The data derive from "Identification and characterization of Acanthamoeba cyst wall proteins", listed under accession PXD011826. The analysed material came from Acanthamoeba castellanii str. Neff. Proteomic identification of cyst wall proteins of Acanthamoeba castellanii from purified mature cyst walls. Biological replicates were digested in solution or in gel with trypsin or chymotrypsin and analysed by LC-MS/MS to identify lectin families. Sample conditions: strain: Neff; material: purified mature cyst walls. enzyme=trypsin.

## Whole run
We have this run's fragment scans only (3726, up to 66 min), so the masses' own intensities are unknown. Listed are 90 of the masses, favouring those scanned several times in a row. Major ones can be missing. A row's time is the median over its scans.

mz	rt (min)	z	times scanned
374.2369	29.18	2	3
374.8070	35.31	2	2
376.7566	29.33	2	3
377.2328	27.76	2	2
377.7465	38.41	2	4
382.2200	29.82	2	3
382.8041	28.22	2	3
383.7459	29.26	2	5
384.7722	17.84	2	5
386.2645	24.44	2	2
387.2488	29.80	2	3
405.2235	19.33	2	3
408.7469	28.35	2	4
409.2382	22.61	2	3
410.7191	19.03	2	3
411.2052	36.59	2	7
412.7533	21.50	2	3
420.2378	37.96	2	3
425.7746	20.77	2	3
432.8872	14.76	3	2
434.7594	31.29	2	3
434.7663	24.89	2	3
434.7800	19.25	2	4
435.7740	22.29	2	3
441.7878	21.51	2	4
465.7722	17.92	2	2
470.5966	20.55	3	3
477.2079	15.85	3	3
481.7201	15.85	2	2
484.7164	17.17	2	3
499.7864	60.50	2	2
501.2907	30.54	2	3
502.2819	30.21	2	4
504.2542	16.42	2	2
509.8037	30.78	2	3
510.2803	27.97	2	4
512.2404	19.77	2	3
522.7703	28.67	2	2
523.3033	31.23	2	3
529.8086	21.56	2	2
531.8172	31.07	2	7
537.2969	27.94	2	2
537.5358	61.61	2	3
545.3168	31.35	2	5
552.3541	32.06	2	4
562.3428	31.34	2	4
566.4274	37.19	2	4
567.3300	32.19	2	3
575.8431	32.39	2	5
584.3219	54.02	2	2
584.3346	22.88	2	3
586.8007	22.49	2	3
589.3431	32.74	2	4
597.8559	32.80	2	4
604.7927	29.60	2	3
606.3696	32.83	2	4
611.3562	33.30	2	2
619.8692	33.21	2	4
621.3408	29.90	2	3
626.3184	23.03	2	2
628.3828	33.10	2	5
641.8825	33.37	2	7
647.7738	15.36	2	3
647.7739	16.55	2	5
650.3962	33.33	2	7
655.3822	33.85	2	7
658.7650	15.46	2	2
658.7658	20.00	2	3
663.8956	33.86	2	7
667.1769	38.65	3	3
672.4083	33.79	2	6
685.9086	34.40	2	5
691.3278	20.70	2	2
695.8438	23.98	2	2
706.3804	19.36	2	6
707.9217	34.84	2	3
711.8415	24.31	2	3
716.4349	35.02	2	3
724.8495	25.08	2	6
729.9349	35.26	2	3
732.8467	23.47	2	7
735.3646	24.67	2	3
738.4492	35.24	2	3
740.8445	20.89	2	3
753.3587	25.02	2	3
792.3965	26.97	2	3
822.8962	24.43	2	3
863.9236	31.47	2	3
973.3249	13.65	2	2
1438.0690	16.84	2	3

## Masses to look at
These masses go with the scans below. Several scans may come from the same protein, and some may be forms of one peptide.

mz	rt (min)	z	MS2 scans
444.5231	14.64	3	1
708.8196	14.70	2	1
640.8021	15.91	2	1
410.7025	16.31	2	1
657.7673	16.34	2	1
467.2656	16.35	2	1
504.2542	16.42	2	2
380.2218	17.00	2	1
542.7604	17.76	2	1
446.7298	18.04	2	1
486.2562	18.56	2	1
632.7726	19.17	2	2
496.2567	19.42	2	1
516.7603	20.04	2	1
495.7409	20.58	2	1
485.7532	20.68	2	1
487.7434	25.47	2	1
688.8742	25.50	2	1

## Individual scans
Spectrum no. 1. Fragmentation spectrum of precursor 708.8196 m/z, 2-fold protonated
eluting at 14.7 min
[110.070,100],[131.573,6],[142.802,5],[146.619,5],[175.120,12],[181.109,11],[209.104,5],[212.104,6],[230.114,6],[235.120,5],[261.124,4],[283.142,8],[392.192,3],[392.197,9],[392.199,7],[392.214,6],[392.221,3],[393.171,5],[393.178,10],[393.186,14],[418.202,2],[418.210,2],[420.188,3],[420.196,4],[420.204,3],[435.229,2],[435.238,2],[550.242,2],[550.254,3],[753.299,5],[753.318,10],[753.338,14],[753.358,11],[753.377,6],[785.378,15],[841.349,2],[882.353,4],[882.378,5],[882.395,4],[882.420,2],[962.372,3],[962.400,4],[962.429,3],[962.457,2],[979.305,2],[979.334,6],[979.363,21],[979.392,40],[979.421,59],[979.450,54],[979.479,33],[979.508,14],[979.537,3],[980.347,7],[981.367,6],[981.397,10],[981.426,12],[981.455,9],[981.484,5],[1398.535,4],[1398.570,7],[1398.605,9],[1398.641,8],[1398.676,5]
Marked peaks: 175.120 = y1 | 435.238 = y3 | 753.338 = y6 | 882.378 = y7 | 230.114 = b2 | 418.210 = y3-17 | 962.400 = y8-17 | 550.242 = y9-17^2 | 212.104 = b2-18 | 283.142 = b3-18 | 420.196 = b4-18 | 110.070 = Imm-H
Likeliest peptide: QTAHPESAC(cam)PYR [99%]
Source protein: Zinc finger protein (ACA1_066080, L8GXW3)

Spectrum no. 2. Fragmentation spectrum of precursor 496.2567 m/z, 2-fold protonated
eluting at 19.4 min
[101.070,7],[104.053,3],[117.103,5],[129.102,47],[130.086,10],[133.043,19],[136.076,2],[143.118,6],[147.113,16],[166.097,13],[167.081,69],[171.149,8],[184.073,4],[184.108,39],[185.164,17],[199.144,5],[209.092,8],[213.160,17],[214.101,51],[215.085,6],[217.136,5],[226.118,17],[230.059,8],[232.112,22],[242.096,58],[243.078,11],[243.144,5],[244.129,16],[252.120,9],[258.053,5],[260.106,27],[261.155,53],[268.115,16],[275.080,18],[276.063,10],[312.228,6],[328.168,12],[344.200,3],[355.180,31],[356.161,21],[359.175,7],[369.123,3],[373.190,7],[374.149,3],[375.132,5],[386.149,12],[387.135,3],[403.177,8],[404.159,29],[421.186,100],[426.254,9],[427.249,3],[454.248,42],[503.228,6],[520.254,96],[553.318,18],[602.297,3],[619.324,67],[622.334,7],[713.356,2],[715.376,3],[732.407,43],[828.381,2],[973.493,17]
Marked peaks: 147.113 = y1 | 261.155 = y2 | 421.186 = y3 | 520.254 = y4 | 619.324 = y5 | 732.407 = y6 | 260.106 = b2 | 373.190 = b3 | 129.102 = y1-18 | 130.086 = y1-17 | 243.144 = y2-18 | 244.129 = y2-17 | 403.177 = y3-18 | 404.159 = y3-17 | 503.228 = y4-17 | 252.120 = y4-17^2 | 602.297 = y5-17 | 715.376 = y6-17 | 242.096 = b2-18 | 243.078 = b2-17 | 355.180 = b3-18 | 356.161 = b3-17 | 454.248 = b4-18 | 553.318 = b5-18 | 828.381 = b7-17 | 101.070 = a1 | 232.112 = a2 | 171.149 = internal VV-28 | 185.164 = internal IV-28 | 199.144 = internal VV | 213.160 = internal IV | 275.080 = internal C(cam)N | 312.228 = internal IVV | 344.200 = internal MIV | 359.175 = internal VVC(cam) | 374.149 = internal VC(cam)N | 104.053 = Imm-M | 133.043 = Imm-C(cam)
Likeliest peptide: QMIVVC(cam)NK [99%]
Source protein: Elongation factor 1-alpha, putative (ACA1_200430, L8H5K2)

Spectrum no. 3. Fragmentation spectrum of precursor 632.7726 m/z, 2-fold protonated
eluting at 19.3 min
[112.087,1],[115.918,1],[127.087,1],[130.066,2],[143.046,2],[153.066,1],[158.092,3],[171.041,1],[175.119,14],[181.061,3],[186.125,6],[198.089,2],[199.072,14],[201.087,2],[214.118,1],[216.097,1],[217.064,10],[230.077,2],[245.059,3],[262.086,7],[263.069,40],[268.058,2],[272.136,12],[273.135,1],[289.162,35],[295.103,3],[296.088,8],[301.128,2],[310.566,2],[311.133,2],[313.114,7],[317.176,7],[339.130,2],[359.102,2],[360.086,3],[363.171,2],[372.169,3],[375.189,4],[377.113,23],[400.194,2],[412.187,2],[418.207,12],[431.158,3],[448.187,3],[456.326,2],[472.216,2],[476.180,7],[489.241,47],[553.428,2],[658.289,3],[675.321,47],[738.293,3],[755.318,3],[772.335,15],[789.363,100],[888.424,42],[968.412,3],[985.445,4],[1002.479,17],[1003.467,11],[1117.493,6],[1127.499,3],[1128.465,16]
Marked peaks: 175.119 = y1 | 289.162 = y2 | 418.207 = y3 | 489.241 = y4 | 675.321 = y5 | 789.363 = y6 | 888.424 = y7 | 1002.479 = y8 | 1117.493 = y9 | 263.069 = b2 | 377.113 = b3 | 476.180 = b4 | 158.092 = y1-17 | 272.136 = y2-17 | 400.194 = y3-18 | 472.216 = y4-17 | 658.289 = y5-17 | 772.335 = y6-17 | 985.445 = y8-17 | 199.072 = b2-64 | 245.059 = b2-18 | 313.114 = b3-64 | 359.102 = b3-18 | 360.086 = b3-17 | 448.187 = a4 | 186.125 = internal NV-28 | 201.087 = internal AE | 214.118 = internal NV | 230.077 = internal DN | 273.135 = internal NW-28 | 301.128 = internal NW | 372.169 = internal NWA | 112.087 = Imm-R-17
Likeliest peptide: M(ox)DNVNWAENR [99%]
Source protein: Elongation factor 1-alpha, putative (ACA1_200430, L8H5K2)

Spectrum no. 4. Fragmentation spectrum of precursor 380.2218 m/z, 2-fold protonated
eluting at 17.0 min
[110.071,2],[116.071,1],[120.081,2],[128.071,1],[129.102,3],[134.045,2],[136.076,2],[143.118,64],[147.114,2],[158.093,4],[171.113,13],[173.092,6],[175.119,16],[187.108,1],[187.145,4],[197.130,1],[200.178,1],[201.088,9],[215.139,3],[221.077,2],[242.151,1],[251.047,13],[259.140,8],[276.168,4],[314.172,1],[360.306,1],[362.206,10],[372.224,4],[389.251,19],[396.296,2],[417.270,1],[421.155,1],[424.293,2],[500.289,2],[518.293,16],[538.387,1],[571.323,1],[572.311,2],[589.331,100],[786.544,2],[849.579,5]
Marked peaks: 175.119 = y1 | 276.168 = y2 | 389.251 = y3 | 518.293 = y4 | 589.331 = y5 | 171.113 = b2 | 242.151 = b3 | 158.093 = y1-17 | 259.140 = y2-17 | 372.224 = y3-17 | 571.323 = y5-18 | 143.118 = a2 | 173.092 = internal AE-28 | 187.145 = internal LT-28 | 197.130 = internal LT-18 | 201.088 = internal AE | 215.139 = internal LT | 314.172 = internal AEL
Likeliest peptide: AVAELTR [60%] or LGAELTR [40%]
Source protein: Nucleolar protein 56 (ACA1_180800, L8GDR3), if the peptide is right

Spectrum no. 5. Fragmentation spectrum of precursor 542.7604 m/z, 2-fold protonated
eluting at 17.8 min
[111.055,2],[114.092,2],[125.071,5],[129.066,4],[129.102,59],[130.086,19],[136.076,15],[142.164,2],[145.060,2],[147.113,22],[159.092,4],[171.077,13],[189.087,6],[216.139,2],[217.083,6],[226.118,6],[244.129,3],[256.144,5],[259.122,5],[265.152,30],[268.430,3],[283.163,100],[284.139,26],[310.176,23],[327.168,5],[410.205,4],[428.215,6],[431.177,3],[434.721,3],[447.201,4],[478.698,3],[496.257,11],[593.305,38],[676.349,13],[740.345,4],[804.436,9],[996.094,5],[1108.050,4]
Marked peaks: 147.113 = y1 | 310.176 = y2 | 496.257 = y3 | 593.305 = y4 | 740.345 = y5 | 434.721 = y6^2 | 217.083 = b2 | 129.102 = y1-18 | 130.086 = y1-17 | 676.349 = y5-64 | 804.436 = y6-64 | 327.168 = b3-18 | 428.215 = b4-64 | 189.087 = a2 | 431.177 = internal M(ox)PW | 447.201 = internal PWY | 136.076 = Imm-Y | 159.092 = Imm-W
Likeliest peptide: TDKM(ox)PWYK [99%]
Source protein: Elongation factor 1-alpha, putative (ACA1_200430, L8H5K2)

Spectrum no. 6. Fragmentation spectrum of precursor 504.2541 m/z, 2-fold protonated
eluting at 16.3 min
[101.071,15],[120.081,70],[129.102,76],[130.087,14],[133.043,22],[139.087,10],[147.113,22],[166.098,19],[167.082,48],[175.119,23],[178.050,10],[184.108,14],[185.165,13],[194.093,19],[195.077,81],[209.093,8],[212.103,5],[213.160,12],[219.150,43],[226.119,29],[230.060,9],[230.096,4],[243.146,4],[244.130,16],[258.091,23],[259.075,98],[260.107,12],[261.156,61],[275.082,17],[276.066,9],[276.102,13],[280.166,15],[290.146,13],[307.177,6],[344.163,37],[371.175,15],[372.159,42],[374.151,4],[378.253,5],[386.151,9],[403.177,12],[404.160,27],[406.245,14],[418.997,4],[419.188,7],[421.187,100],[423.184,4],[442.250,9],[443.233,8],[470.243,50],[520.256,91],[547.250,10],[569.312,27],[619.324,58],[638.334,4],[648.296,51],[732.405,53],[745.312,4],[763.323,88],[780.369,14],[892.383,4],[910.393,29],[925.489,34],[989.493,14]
Relative to scan 2, the neutral mass is about 15.99 Da heavier. Recurring here: that scan's y1, y2, y3, y4, y5 and y6. Shifted by that mass: scan 2's b2 to 276.102.
Marked peaks: 147.113 = y1 | 261.156 = y2 | 421.187 = y3 | 520.256 = y4 | 619.324 = y5 | 732.405 = y6 | 276.102 = b2 | 129.102 = y1-18 | 130.087 = y1-17 | 243.146 = y2-18 | 244.130 = y2-17 | 403.177 = y3-18 | 404.160 = y3-17 | 212.103 = b2-64 | 258.091 = b2-18 | 259.075 = b2-17 | 371.175 = b3-18 | 372.159 = b3-17 | 470.243 = b4-18 | 569.312 = b5-18 | 101.071 = a1 | 185.165 = internal IV-28 | 213.160 = internal IV | 260.107 = internal VC(cam) | 275.082 = internal C(cam)N | 374.151 = internal VC(cam)N | 133.043 = Imm-C(cam)
Likeliest peptide: QM(ox)IVVC(cam)NK [99%]
Source protein: Elongation factor 1-alpha, putative (ACA1_200430, L8H5K2)

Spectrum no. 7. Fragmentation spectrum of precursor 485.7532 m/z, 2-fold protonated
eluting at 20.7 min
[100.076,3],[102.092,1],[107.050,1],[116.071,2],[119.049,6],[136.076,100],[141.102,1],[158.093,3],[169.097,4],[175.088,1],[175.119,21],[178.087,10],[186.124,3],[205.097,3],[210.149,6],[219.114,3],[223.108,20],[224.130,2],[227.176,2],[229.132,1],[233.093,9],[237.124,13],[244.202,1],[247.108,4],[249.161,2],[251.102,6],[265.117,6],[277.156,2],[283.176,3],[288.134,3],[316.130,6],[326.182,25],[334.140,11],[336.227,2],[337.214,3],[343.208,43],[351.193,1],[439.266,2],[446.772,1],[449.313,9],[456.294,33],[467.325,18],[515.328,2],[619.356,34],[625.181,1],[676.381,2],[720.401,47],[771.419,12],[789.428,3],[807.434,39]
Marked peaks: 175.119 = y1 | 343.208 = y3 | 456.294 = y4 | 619.356 = y5 | 720.401 = y6 | 807.434 = y7 | 251.102 = b2 | 158.093 = y1-17 | 229.132 = y2-17 | 326.182 = y3-17 | 439.266 = y4-17 | 789.428 = y7-18 | 233.093 = b2-18 | 334.140 = b3-18 | 223.108 = a2 | 141.102 = internal PA-28 | 169.097 = internal PA | 237.124 = internal TY-28 | 247.108 = internal TY-18 | 249.161 = internal YL-28 | 265.117 = internal TY | 277.156 = internal YL | 136.076 = Imm-Y
Likeliest peptide: YSTYLPAR [99%]
Source protein: Uncharacterized protein (ACA1_142840, L8HBI7)

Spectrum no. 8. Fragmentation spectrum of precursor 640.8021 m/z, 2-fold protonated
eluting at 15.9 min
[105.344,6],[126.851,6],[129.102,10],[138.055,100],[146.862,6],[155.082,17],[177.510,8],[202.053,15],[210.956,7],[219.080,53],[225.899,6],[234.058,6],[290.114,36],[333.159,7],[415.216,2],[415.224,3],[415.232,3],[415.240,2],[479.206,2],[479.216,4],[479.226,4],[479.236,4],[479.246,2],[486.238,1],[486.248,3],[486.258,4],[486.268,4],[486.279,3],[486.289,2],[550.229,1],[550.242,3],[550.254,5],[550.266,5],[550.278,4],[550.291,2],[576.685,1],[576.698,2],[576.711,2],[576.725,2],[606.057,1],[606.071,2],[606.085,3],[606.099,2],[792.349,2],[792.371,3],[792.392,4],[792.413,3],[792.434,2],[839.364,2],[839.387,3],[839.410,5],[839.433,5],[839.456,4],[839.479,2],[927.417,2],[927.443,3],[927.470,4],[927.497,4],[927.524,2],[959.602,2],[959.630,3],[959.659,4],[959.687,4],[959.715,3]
Marked peaks: 479.226 = y4 | 550.266 = y5 | 792.392 = y7 | 219.080 = b2 | 290.114 = b3 | 129.102 = y1-18 | 415.232 = y4-64 | 486.268 = y5-64 | 155.082 = b2-64
Likeliest peptide: AM(ox)AAQELAGQM(ox)K [90%]
Source protein: Uncharacterized protein (ACA1_142840, L8HBI7)

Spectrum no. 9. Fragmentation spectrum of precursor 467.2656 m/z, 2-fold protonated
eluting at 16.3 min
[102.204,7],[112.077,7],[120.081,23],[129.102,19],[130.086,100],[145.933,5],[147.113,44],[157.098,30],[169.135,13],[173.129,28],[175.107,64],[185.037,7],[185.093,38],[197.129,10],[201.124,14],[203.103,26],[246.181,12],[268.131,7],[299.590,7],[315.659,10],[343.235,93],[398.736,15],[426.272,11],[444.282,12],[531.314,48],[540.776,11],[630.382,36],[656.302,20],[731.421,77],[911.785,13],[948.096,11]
Marked peaks: 147.113 = y1 | 246.181 = y2 | 343.235 = y3 | 444.282 = y4 | 531.314 = y5 | 630.382 = y6 | 203.103 = b2 | 129.102 = y1-18 | 130.086 = y1-17 | 426.272 = y4-18 | 185.093 = b2-18 | 175.107 = a2 | 169.135 = internal PV-28 | 173.129 = internal TV-28 | 197.129 = internal PV | 201.124 = internal TV
Likeliest peptide: TTTVSTPVK [99%]
Source protein: Inner membrane component domain-containing protein (ACA1_289930, L8HJ72)

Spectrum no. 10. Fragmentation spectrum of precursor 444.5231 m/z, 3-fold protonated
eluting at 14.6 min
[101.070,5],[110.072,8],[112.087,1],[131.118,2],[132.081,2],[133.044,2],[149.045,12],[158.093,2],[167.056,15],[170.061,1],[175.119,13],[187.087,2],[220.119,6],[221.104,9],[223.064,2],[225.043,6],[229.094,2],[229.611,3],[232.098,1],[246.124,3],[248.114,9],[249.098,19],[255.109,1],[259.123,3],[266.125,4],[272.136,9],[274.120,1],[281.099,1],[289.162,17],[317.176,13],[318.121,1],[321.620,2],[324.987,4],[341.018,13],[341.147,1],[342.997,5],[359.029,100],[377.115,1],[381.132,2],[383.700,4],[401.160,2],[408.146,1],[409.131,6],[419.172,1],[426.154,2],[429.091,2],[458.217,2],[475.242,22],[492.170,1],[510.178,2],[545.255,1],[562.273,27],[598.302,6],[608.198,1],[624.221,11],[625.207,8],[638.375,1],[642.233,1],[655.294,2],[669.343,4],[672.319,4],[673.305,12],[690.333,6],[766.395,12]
Marked peaks: 175.119 = y1 | 289.162 = y2 | 475.242 = y3 | 562.273 = y4 | 690.333 = y5 | 266.125 = b2 | 426.154 = b3 | 642.233 = b5 | 321.620 = b5^2 | 158.093 = y1-17 | 272.136 = y2-17 | 458.217 = y3-17 | 229.611 = y3-17^2 | 672.319 = y5-18 | 673.305 = y5-17 | 248.114 = b2-18 | 249.098 = b2-17 | 408.146 = b3-18 | 409.131 = b3-17 | 510.178 = b4-17 | 624.221 = b5-18 | 625.207 = b5-17 | 101.070 = a1 | 246.124 = internal SW-28 | 274.120 = internal SW | 377.115 = internal C(cam)TD | 110.072 = Imm-H | 112.087 = Imm-R-17 | 133.044 = Imm-C(cam)
Likeliest peptide: QHC(cam)TDQSWNR [99%]
Source protein: Zinc finger protein (ACA1_066080, L8GXW3)

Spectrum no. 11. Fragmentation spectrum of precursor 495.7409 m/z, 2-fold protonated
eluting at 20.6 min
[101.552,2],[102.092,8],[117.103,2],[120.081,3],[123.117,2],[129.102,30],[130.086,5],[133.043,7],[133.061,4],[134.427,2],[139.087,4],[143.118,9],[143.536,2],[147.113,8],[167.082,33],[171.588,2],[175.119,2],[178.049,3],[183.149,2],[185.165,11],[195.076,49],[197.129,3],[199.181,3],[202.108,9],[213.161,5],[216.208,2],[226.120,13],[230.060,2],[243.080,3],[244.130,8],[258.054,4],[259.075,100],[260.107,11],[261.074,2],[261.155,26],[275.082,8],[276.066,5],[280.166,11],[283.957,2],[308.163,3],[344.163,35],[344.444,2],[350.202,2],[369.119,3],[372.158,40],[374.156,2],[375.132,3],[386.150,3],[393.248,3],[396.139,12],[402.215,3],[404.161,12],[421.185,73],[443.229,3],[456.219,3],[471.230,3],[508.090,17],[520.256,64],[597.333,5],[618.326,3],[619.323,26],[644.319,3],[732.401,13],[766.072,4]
Against scan 6, this peptide measures about 17.03 Da lighter. Shared peaks include scan 6's y1, y2, y3, y4, y5 and y6. Moved by the same mass: that scan's b2 to 259.075.
Marked peaks: 147.113 = y1 | 261.155 = y2 | 421.185 = y3 | 520.256 = y4 | 619.323 = y5 | 732.401 = y6 | 259.075 = b2 | 372.158 = b3 | 471.230 = b4 | 129.102 = y1-18 | 130.086 = y1-17 | 244.130 = y2-17 | 404.161 = y3-17 | 195.076 = b2-64 | 308.163 = b3-64 | 344.163 = a3 | 443.229 = a4 | 185.165 = internal IV-28 | 213.161 = internal IV | 260.107 = internal VC(cam) | 275.082 = internal C(cam)N | 133.043 = Imm-C(cam)
Likeliest peptide: (pyro)-QM(ox)IVVC(cam)NK [99%]
Source protein: Elongation factor 1-alpha, putative (ACA1_200430, L8H5K2)

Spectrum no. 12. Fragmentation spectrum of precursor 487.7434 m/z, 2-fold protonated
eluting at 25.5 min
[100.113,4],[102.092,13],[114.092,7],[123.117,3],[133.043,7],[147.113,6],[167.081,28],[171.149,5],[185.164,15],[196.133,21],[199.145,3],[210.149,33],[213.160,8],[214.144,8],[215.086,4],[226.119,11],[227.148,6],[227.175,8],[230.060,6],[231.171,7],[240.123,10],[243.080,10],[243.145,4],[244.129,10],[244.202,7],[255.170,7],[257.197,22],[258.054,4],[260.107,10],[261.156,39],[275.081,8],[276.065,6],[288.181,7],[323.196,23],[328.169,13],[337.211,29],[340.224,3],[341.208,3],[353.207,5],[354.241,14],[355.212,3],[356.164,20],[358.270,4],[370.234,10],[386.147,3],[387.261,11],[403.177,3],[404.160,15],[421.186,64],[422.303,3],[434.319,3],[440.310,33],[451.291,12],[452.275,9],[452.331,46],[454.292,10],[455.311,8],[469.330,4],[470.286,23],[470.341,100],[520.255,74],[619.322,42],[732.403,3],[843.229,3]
Relative to scan 11, this peptide measures about 16.00 Da lighter. The peaks in common include scan 11's y1, y2, y3, y4, y5 and y6. Shifted by that mass: scan 11's b2 to 243.080, b3 to 356.164.
Marked peaks: 147.113 = y1 | 261.156 = y2 | 421.186 = y3 | 520.255 = y4 | 619.322 = y5 | 732.403 = y6 | 243.080 = b2 | 356.164 = b3 | 243.145 = y2-18 | 244.129 = y2-17 | 403.177 = y3-18 | 404.160 = y3-17 | 215.086 = a2 | 328.169 = a3 | 133.043 = Imm-C(cam)
Likeliest peptide: (pyro)-QMIVVC(cam)NK [99%]
Source protein: Elongation factor 1-alpha, putative (ACA1_200430, L8H5K2)

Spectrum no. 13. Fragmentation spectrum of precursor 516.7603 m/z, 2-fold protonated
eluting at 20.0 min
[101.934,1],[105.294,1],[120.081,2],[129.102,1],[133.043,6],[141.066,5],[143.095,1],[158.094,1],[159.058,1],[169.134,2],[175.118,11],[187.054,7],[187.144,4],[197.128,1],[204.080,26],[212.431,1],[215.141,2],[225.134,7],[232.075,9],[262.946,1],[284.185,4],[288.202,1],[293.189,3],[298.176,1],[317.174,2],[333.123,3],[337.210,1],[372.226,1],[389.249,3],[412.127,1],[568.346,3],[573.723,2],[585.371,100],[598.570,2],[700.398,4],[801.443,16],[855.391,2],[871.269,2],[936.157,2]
Marked peaks: 175.118 = y1 | 288.202 = y2 | 389.249 = y3 | 585.371 = y5 | 293.189 = y5^2 | 700.398 = y6 | 801.443 = y7 | 232.075 = b2 | 333.123 = b3 | 158.094 = y1-17 | 372.226 = y3-17 | 568.346 = y5-17 | 284.185 = y5-18^2 | 133.043 = a1 | 204.080 = a2 | 169.134 = internal PV-28 | 197.128 = internal PV | 298.176 = internal PVT
Likeliest peptide: C(cam)ATDPVTLR [99%]
Source protein: Zinc finger protein (ACA1_066080, L8GXW3)

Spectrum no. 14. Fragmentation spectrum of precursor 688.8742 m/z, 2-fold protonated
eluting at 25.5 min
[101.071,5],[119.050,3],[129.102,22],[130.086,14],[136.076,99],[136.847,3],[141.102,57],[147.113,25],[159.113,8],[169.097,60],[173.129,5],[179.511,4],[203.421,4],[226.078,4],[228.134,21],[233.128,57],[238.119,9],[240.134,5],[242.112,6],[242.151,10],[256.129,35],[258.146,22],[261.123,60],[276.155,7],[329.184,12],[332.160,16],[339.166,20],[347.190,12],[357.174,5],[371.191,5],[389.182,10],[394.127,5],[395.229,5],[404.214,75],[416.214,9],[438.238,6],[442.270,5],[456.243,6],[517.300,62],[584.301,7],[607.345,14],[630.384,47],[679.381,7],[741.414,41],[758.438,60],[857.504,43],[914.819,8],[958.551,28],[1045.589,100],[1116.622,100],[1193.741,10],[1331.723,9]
Marked peaks: 147.113 = y1 | 276.155 = y2 | 347.190 = y3 | 404.214 = y4 | 517.300 = y5 | 630.384 = y6 | 758.438 = y7 | 857.504 = y8 | 958.551 = y9 | 1045.589 = y10 | 1116.622 = y11 | 607.345 = y12^2 | 261.123 = b2 | 332.160 = b3 | 129.102 = y1-18 | 130.086 = y1-17 | 258.146 = y2-18 | 329.184 = y3-18 | 741.414 = y7-17 | 233.128 = a2 | 141.102 = internal PA-28 | 169.097 = internal PA | 228.134 = internal VQ | 238.119 = internal PAS-18 | 242.151 = internal QI | 256.129 = internal PAS | 357.174 = internal PAST | 371.191 = internal LGAE | 416.214 = internal STVQ | 456.243 = internal PASTV | 584.301 = internal PASTVQ | 101.071 = Imm-Q | 136.076 = Imm-Y
Likeliest peptide: YPASTVQILGAEK [99%]
Source protein: Nucleolar protein 56 (ACA1_180800, L8GDR3)

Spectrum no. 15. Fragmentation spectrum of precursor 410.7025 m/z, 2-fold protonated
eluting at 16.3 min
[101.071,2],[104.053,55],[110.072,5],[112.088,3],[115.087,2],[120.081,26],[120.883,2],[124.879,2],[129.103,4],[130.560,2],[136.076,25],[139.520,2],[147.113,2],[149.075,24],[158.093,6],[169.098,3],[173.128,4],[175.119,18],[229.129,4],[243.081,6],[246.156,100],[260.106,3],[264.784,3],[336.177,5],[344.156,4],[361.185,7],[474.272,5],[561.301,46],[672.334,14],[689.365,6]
Marked peaks: 175.119 = y1 | 246.156 = y2 | 361.185 = y3 | 474.272 = y4 | 561.301 = y5 | 689.365 = y6 | 260.106 = b2 | 158.093 = y1-17 | 229.129 = y2-17 | 344.156 = y3-17 | 672.334 = y6-17 | 336.177 = y6-18^2 | 243.081 = b2-17 | 101.071 = Imm-Q | 104.053 = Imm-M | 112.088 = Imm-R-17
Likeliest peptide: MQSLDAR [99%]
Source protein: Zinc finger protein (ACA1_066080, L8GXW3)

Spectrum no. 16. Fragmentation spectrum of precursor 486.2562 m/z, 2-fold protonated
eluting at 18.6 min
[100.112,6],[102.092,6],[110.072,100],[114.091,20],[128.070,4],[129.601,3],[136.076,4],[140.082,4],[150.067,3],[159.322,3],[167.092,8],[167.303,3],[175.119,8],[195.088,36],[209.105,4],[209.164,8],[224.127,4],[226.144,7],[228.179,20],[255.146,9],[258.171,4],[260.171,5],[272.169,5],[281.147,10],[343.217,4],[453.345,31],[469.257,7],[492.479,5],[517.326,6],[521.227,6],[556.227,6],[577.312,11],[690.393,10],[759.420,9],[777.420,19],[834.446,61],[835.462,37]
Marked peaks: 175.119 = y1 | 272.169 = y2 | 577.312 = y5 | 690.393 = y6 | 777.420 = y7 | 834.446 = y8 | 195.088 = b2 | 255.146 = y2-17 | 759.420 = y7-18 | 167.092 = a2 | 110.072 = Imm-H
Likeliest peptide: HGSLGFTPR [99%]
Source protein: Ribosomal protein L3, putative (ACA1_264110, L8H1X4)

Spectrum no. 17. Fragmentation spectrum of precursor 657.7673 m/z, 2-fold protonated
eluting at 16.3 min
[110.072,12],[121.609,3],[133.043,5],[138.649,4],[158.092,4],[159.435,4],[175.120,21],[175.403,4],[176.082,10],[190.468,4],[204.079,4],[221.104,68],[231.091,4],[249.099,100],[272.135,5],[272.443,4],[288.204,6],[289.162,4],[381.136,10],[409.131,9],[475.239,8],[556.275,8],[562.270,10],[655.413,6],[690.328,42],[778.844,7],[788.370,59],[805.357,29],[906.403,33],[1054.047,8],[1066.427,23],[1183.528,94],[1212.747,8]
Compared with scan 10, the neutral mass is about 17.03 Da lighter. Recurring here: that scan's y1, y2, y3, y4 and y5. Shifted by that mass: scan 10's b2 to 249.099, b3 to 409.131.
Marked peaks: 175.120 = y1 | 289.162 = y2 | 475.239 = y3 | 562.270 = y4 | 690.328 = y5 | 805.357 = y6 | 906.403 = y7 | 1066.427 = y8 | 249.099 = b2 | 409.131 = b3 | 158.092 = y1-17 | 272.135 = y2-17 | 231.091 = b2-18 | 221.104 = a2 | 381.136 = a3 | 110.072 = Imm-H | 133.043 = Imm-C(cam)
Likeliest peptide: (pyro)-QHC(cam)TDQSWNR [99%]
Source protein: Zinc finger protein (ACA1_066080, L8GXW3)

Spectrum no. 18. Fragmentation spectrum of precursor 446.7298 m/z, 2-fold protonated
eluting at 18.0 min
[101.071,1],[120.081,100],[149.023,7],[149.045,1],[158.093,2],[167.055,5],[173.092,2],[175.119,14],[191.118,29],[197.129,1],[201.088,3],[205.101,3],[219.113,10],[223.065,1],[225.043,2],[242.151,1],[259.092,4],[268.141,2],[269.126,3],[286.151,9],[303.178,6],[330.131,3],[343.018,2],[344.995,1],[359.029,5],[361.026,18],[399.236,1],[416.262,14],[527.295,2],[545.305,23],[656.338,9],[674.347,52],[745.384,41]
Marked peaks: 175.119 = y1 | 303.178 = y2 | 416.262 = y3 | 545.305 = y4 | 674.347 = y5 | 745.384 = y6 | 219.113 = b2 | 158.093 = y1-17 | 286.151 = y2-17 | 399.236 = y3-17 | 527.295 = y4-18 | 656.338 = y5-18 | 191.118 = a2 | 173.092 = internal AE-28 | 201.088 = internal AE | 242.151 = internal IQ | 259.092 = internal EE | 330.131 = internal AEE | 101.071 = Imm-Q | 120.081 = Imm-F
Likeliest peptide: FAEEIQR [99%]
Source protein: Uncharacterized protein (ACA1_142840, L8HBI7)

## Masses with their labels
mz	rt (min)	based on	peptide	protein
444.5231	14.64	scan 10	QHC(cam)TDQSWNR	Zinc finger protein (L8GXW3)
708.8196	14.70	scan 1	QTAHPESAC(cam)PYR	Zinc finger protein (L8GXW3)
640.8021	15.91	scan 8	AM(ox)AAQELAGQM(ox)K	Uncharacterized protein (L8HBI7)
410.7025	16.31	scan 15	MQSLDAR	Zinc finger protein (L8GXW3)
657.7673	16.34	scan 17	(pyro)-QHC(cam)TDQSWNR	Zinc finger protein (L8GXW3)
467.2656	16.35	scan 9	TTTVSTPVK	Inner membrane component domain-containing protein (L8HJ72)
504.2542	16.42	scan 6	QM(ox)IVVC(cam)NK	Elongation factor 1-alpha, putative (L8H5K2)
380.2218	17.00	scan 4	AVAELTR (uncertain)	Nucleolar protein 56 (L8GDR3), if the peptide is right
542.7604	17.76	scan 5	TDKM(ox)PWYK	Elongation factor 1-alpha, putative (L8H5K2)
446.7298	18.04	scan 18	FAEEIQR	Uncharacterized protein (L8HBI7)
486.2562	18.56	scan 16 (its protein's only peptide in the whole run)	HGSLGFTPR	Ribosomal protein L3, putative (L8H1X4) (rests on one peptide)
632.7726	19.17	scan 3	M(ox)DNVNWAENR	Elongation factor 1-alpha, putative (L8H5K2)
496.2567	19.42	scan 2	QMIVVC(cam)NK	Elongation factor 1-alpha, putative (L8H5K2)
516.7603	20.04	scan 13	C(cam)ATDPVTLR	Zinc finger protein (L8GXW3)
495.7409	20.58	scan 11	(pyro)-QM(ox)IVVC(cam)NK	Elongation factor 1-alpha, putative (L8H5K2)
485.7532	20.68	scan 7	YSTYLPAR	Uncharacterized protein (L8HBI7)
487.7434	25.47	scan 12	(pyro)-QMIVVC(cam)NK	Elongation factor 1-alpha, putative (L8H5K2)
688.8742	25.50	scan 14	YPASTVQILGAEK	Nucleolar protein 56 (L8GDR3)

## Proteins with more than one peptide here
- Scans 1, 10, 13, 15 and 17: 4 peptides of Zinc finger protein (ACA1_066080, L8GXW3). These scans cover residues 22-30, 214-232 and 393-402 of its 485 residues.
- Scans 2, 3, 5, 6, 11 and 12: 3 peptides of Elongation factor 1-alpha, putative (ACA1_200430, L8H5K2). These scans cover residues 158-175 and 214-221 of its 376 residues.
- Scans 7, 8 and 18: 3 peptides of Uncharacterized protein (ACA1_142840, L8HBI7). These scans cover residues 256-263, 325-336 and 414-420 of its 452 residues.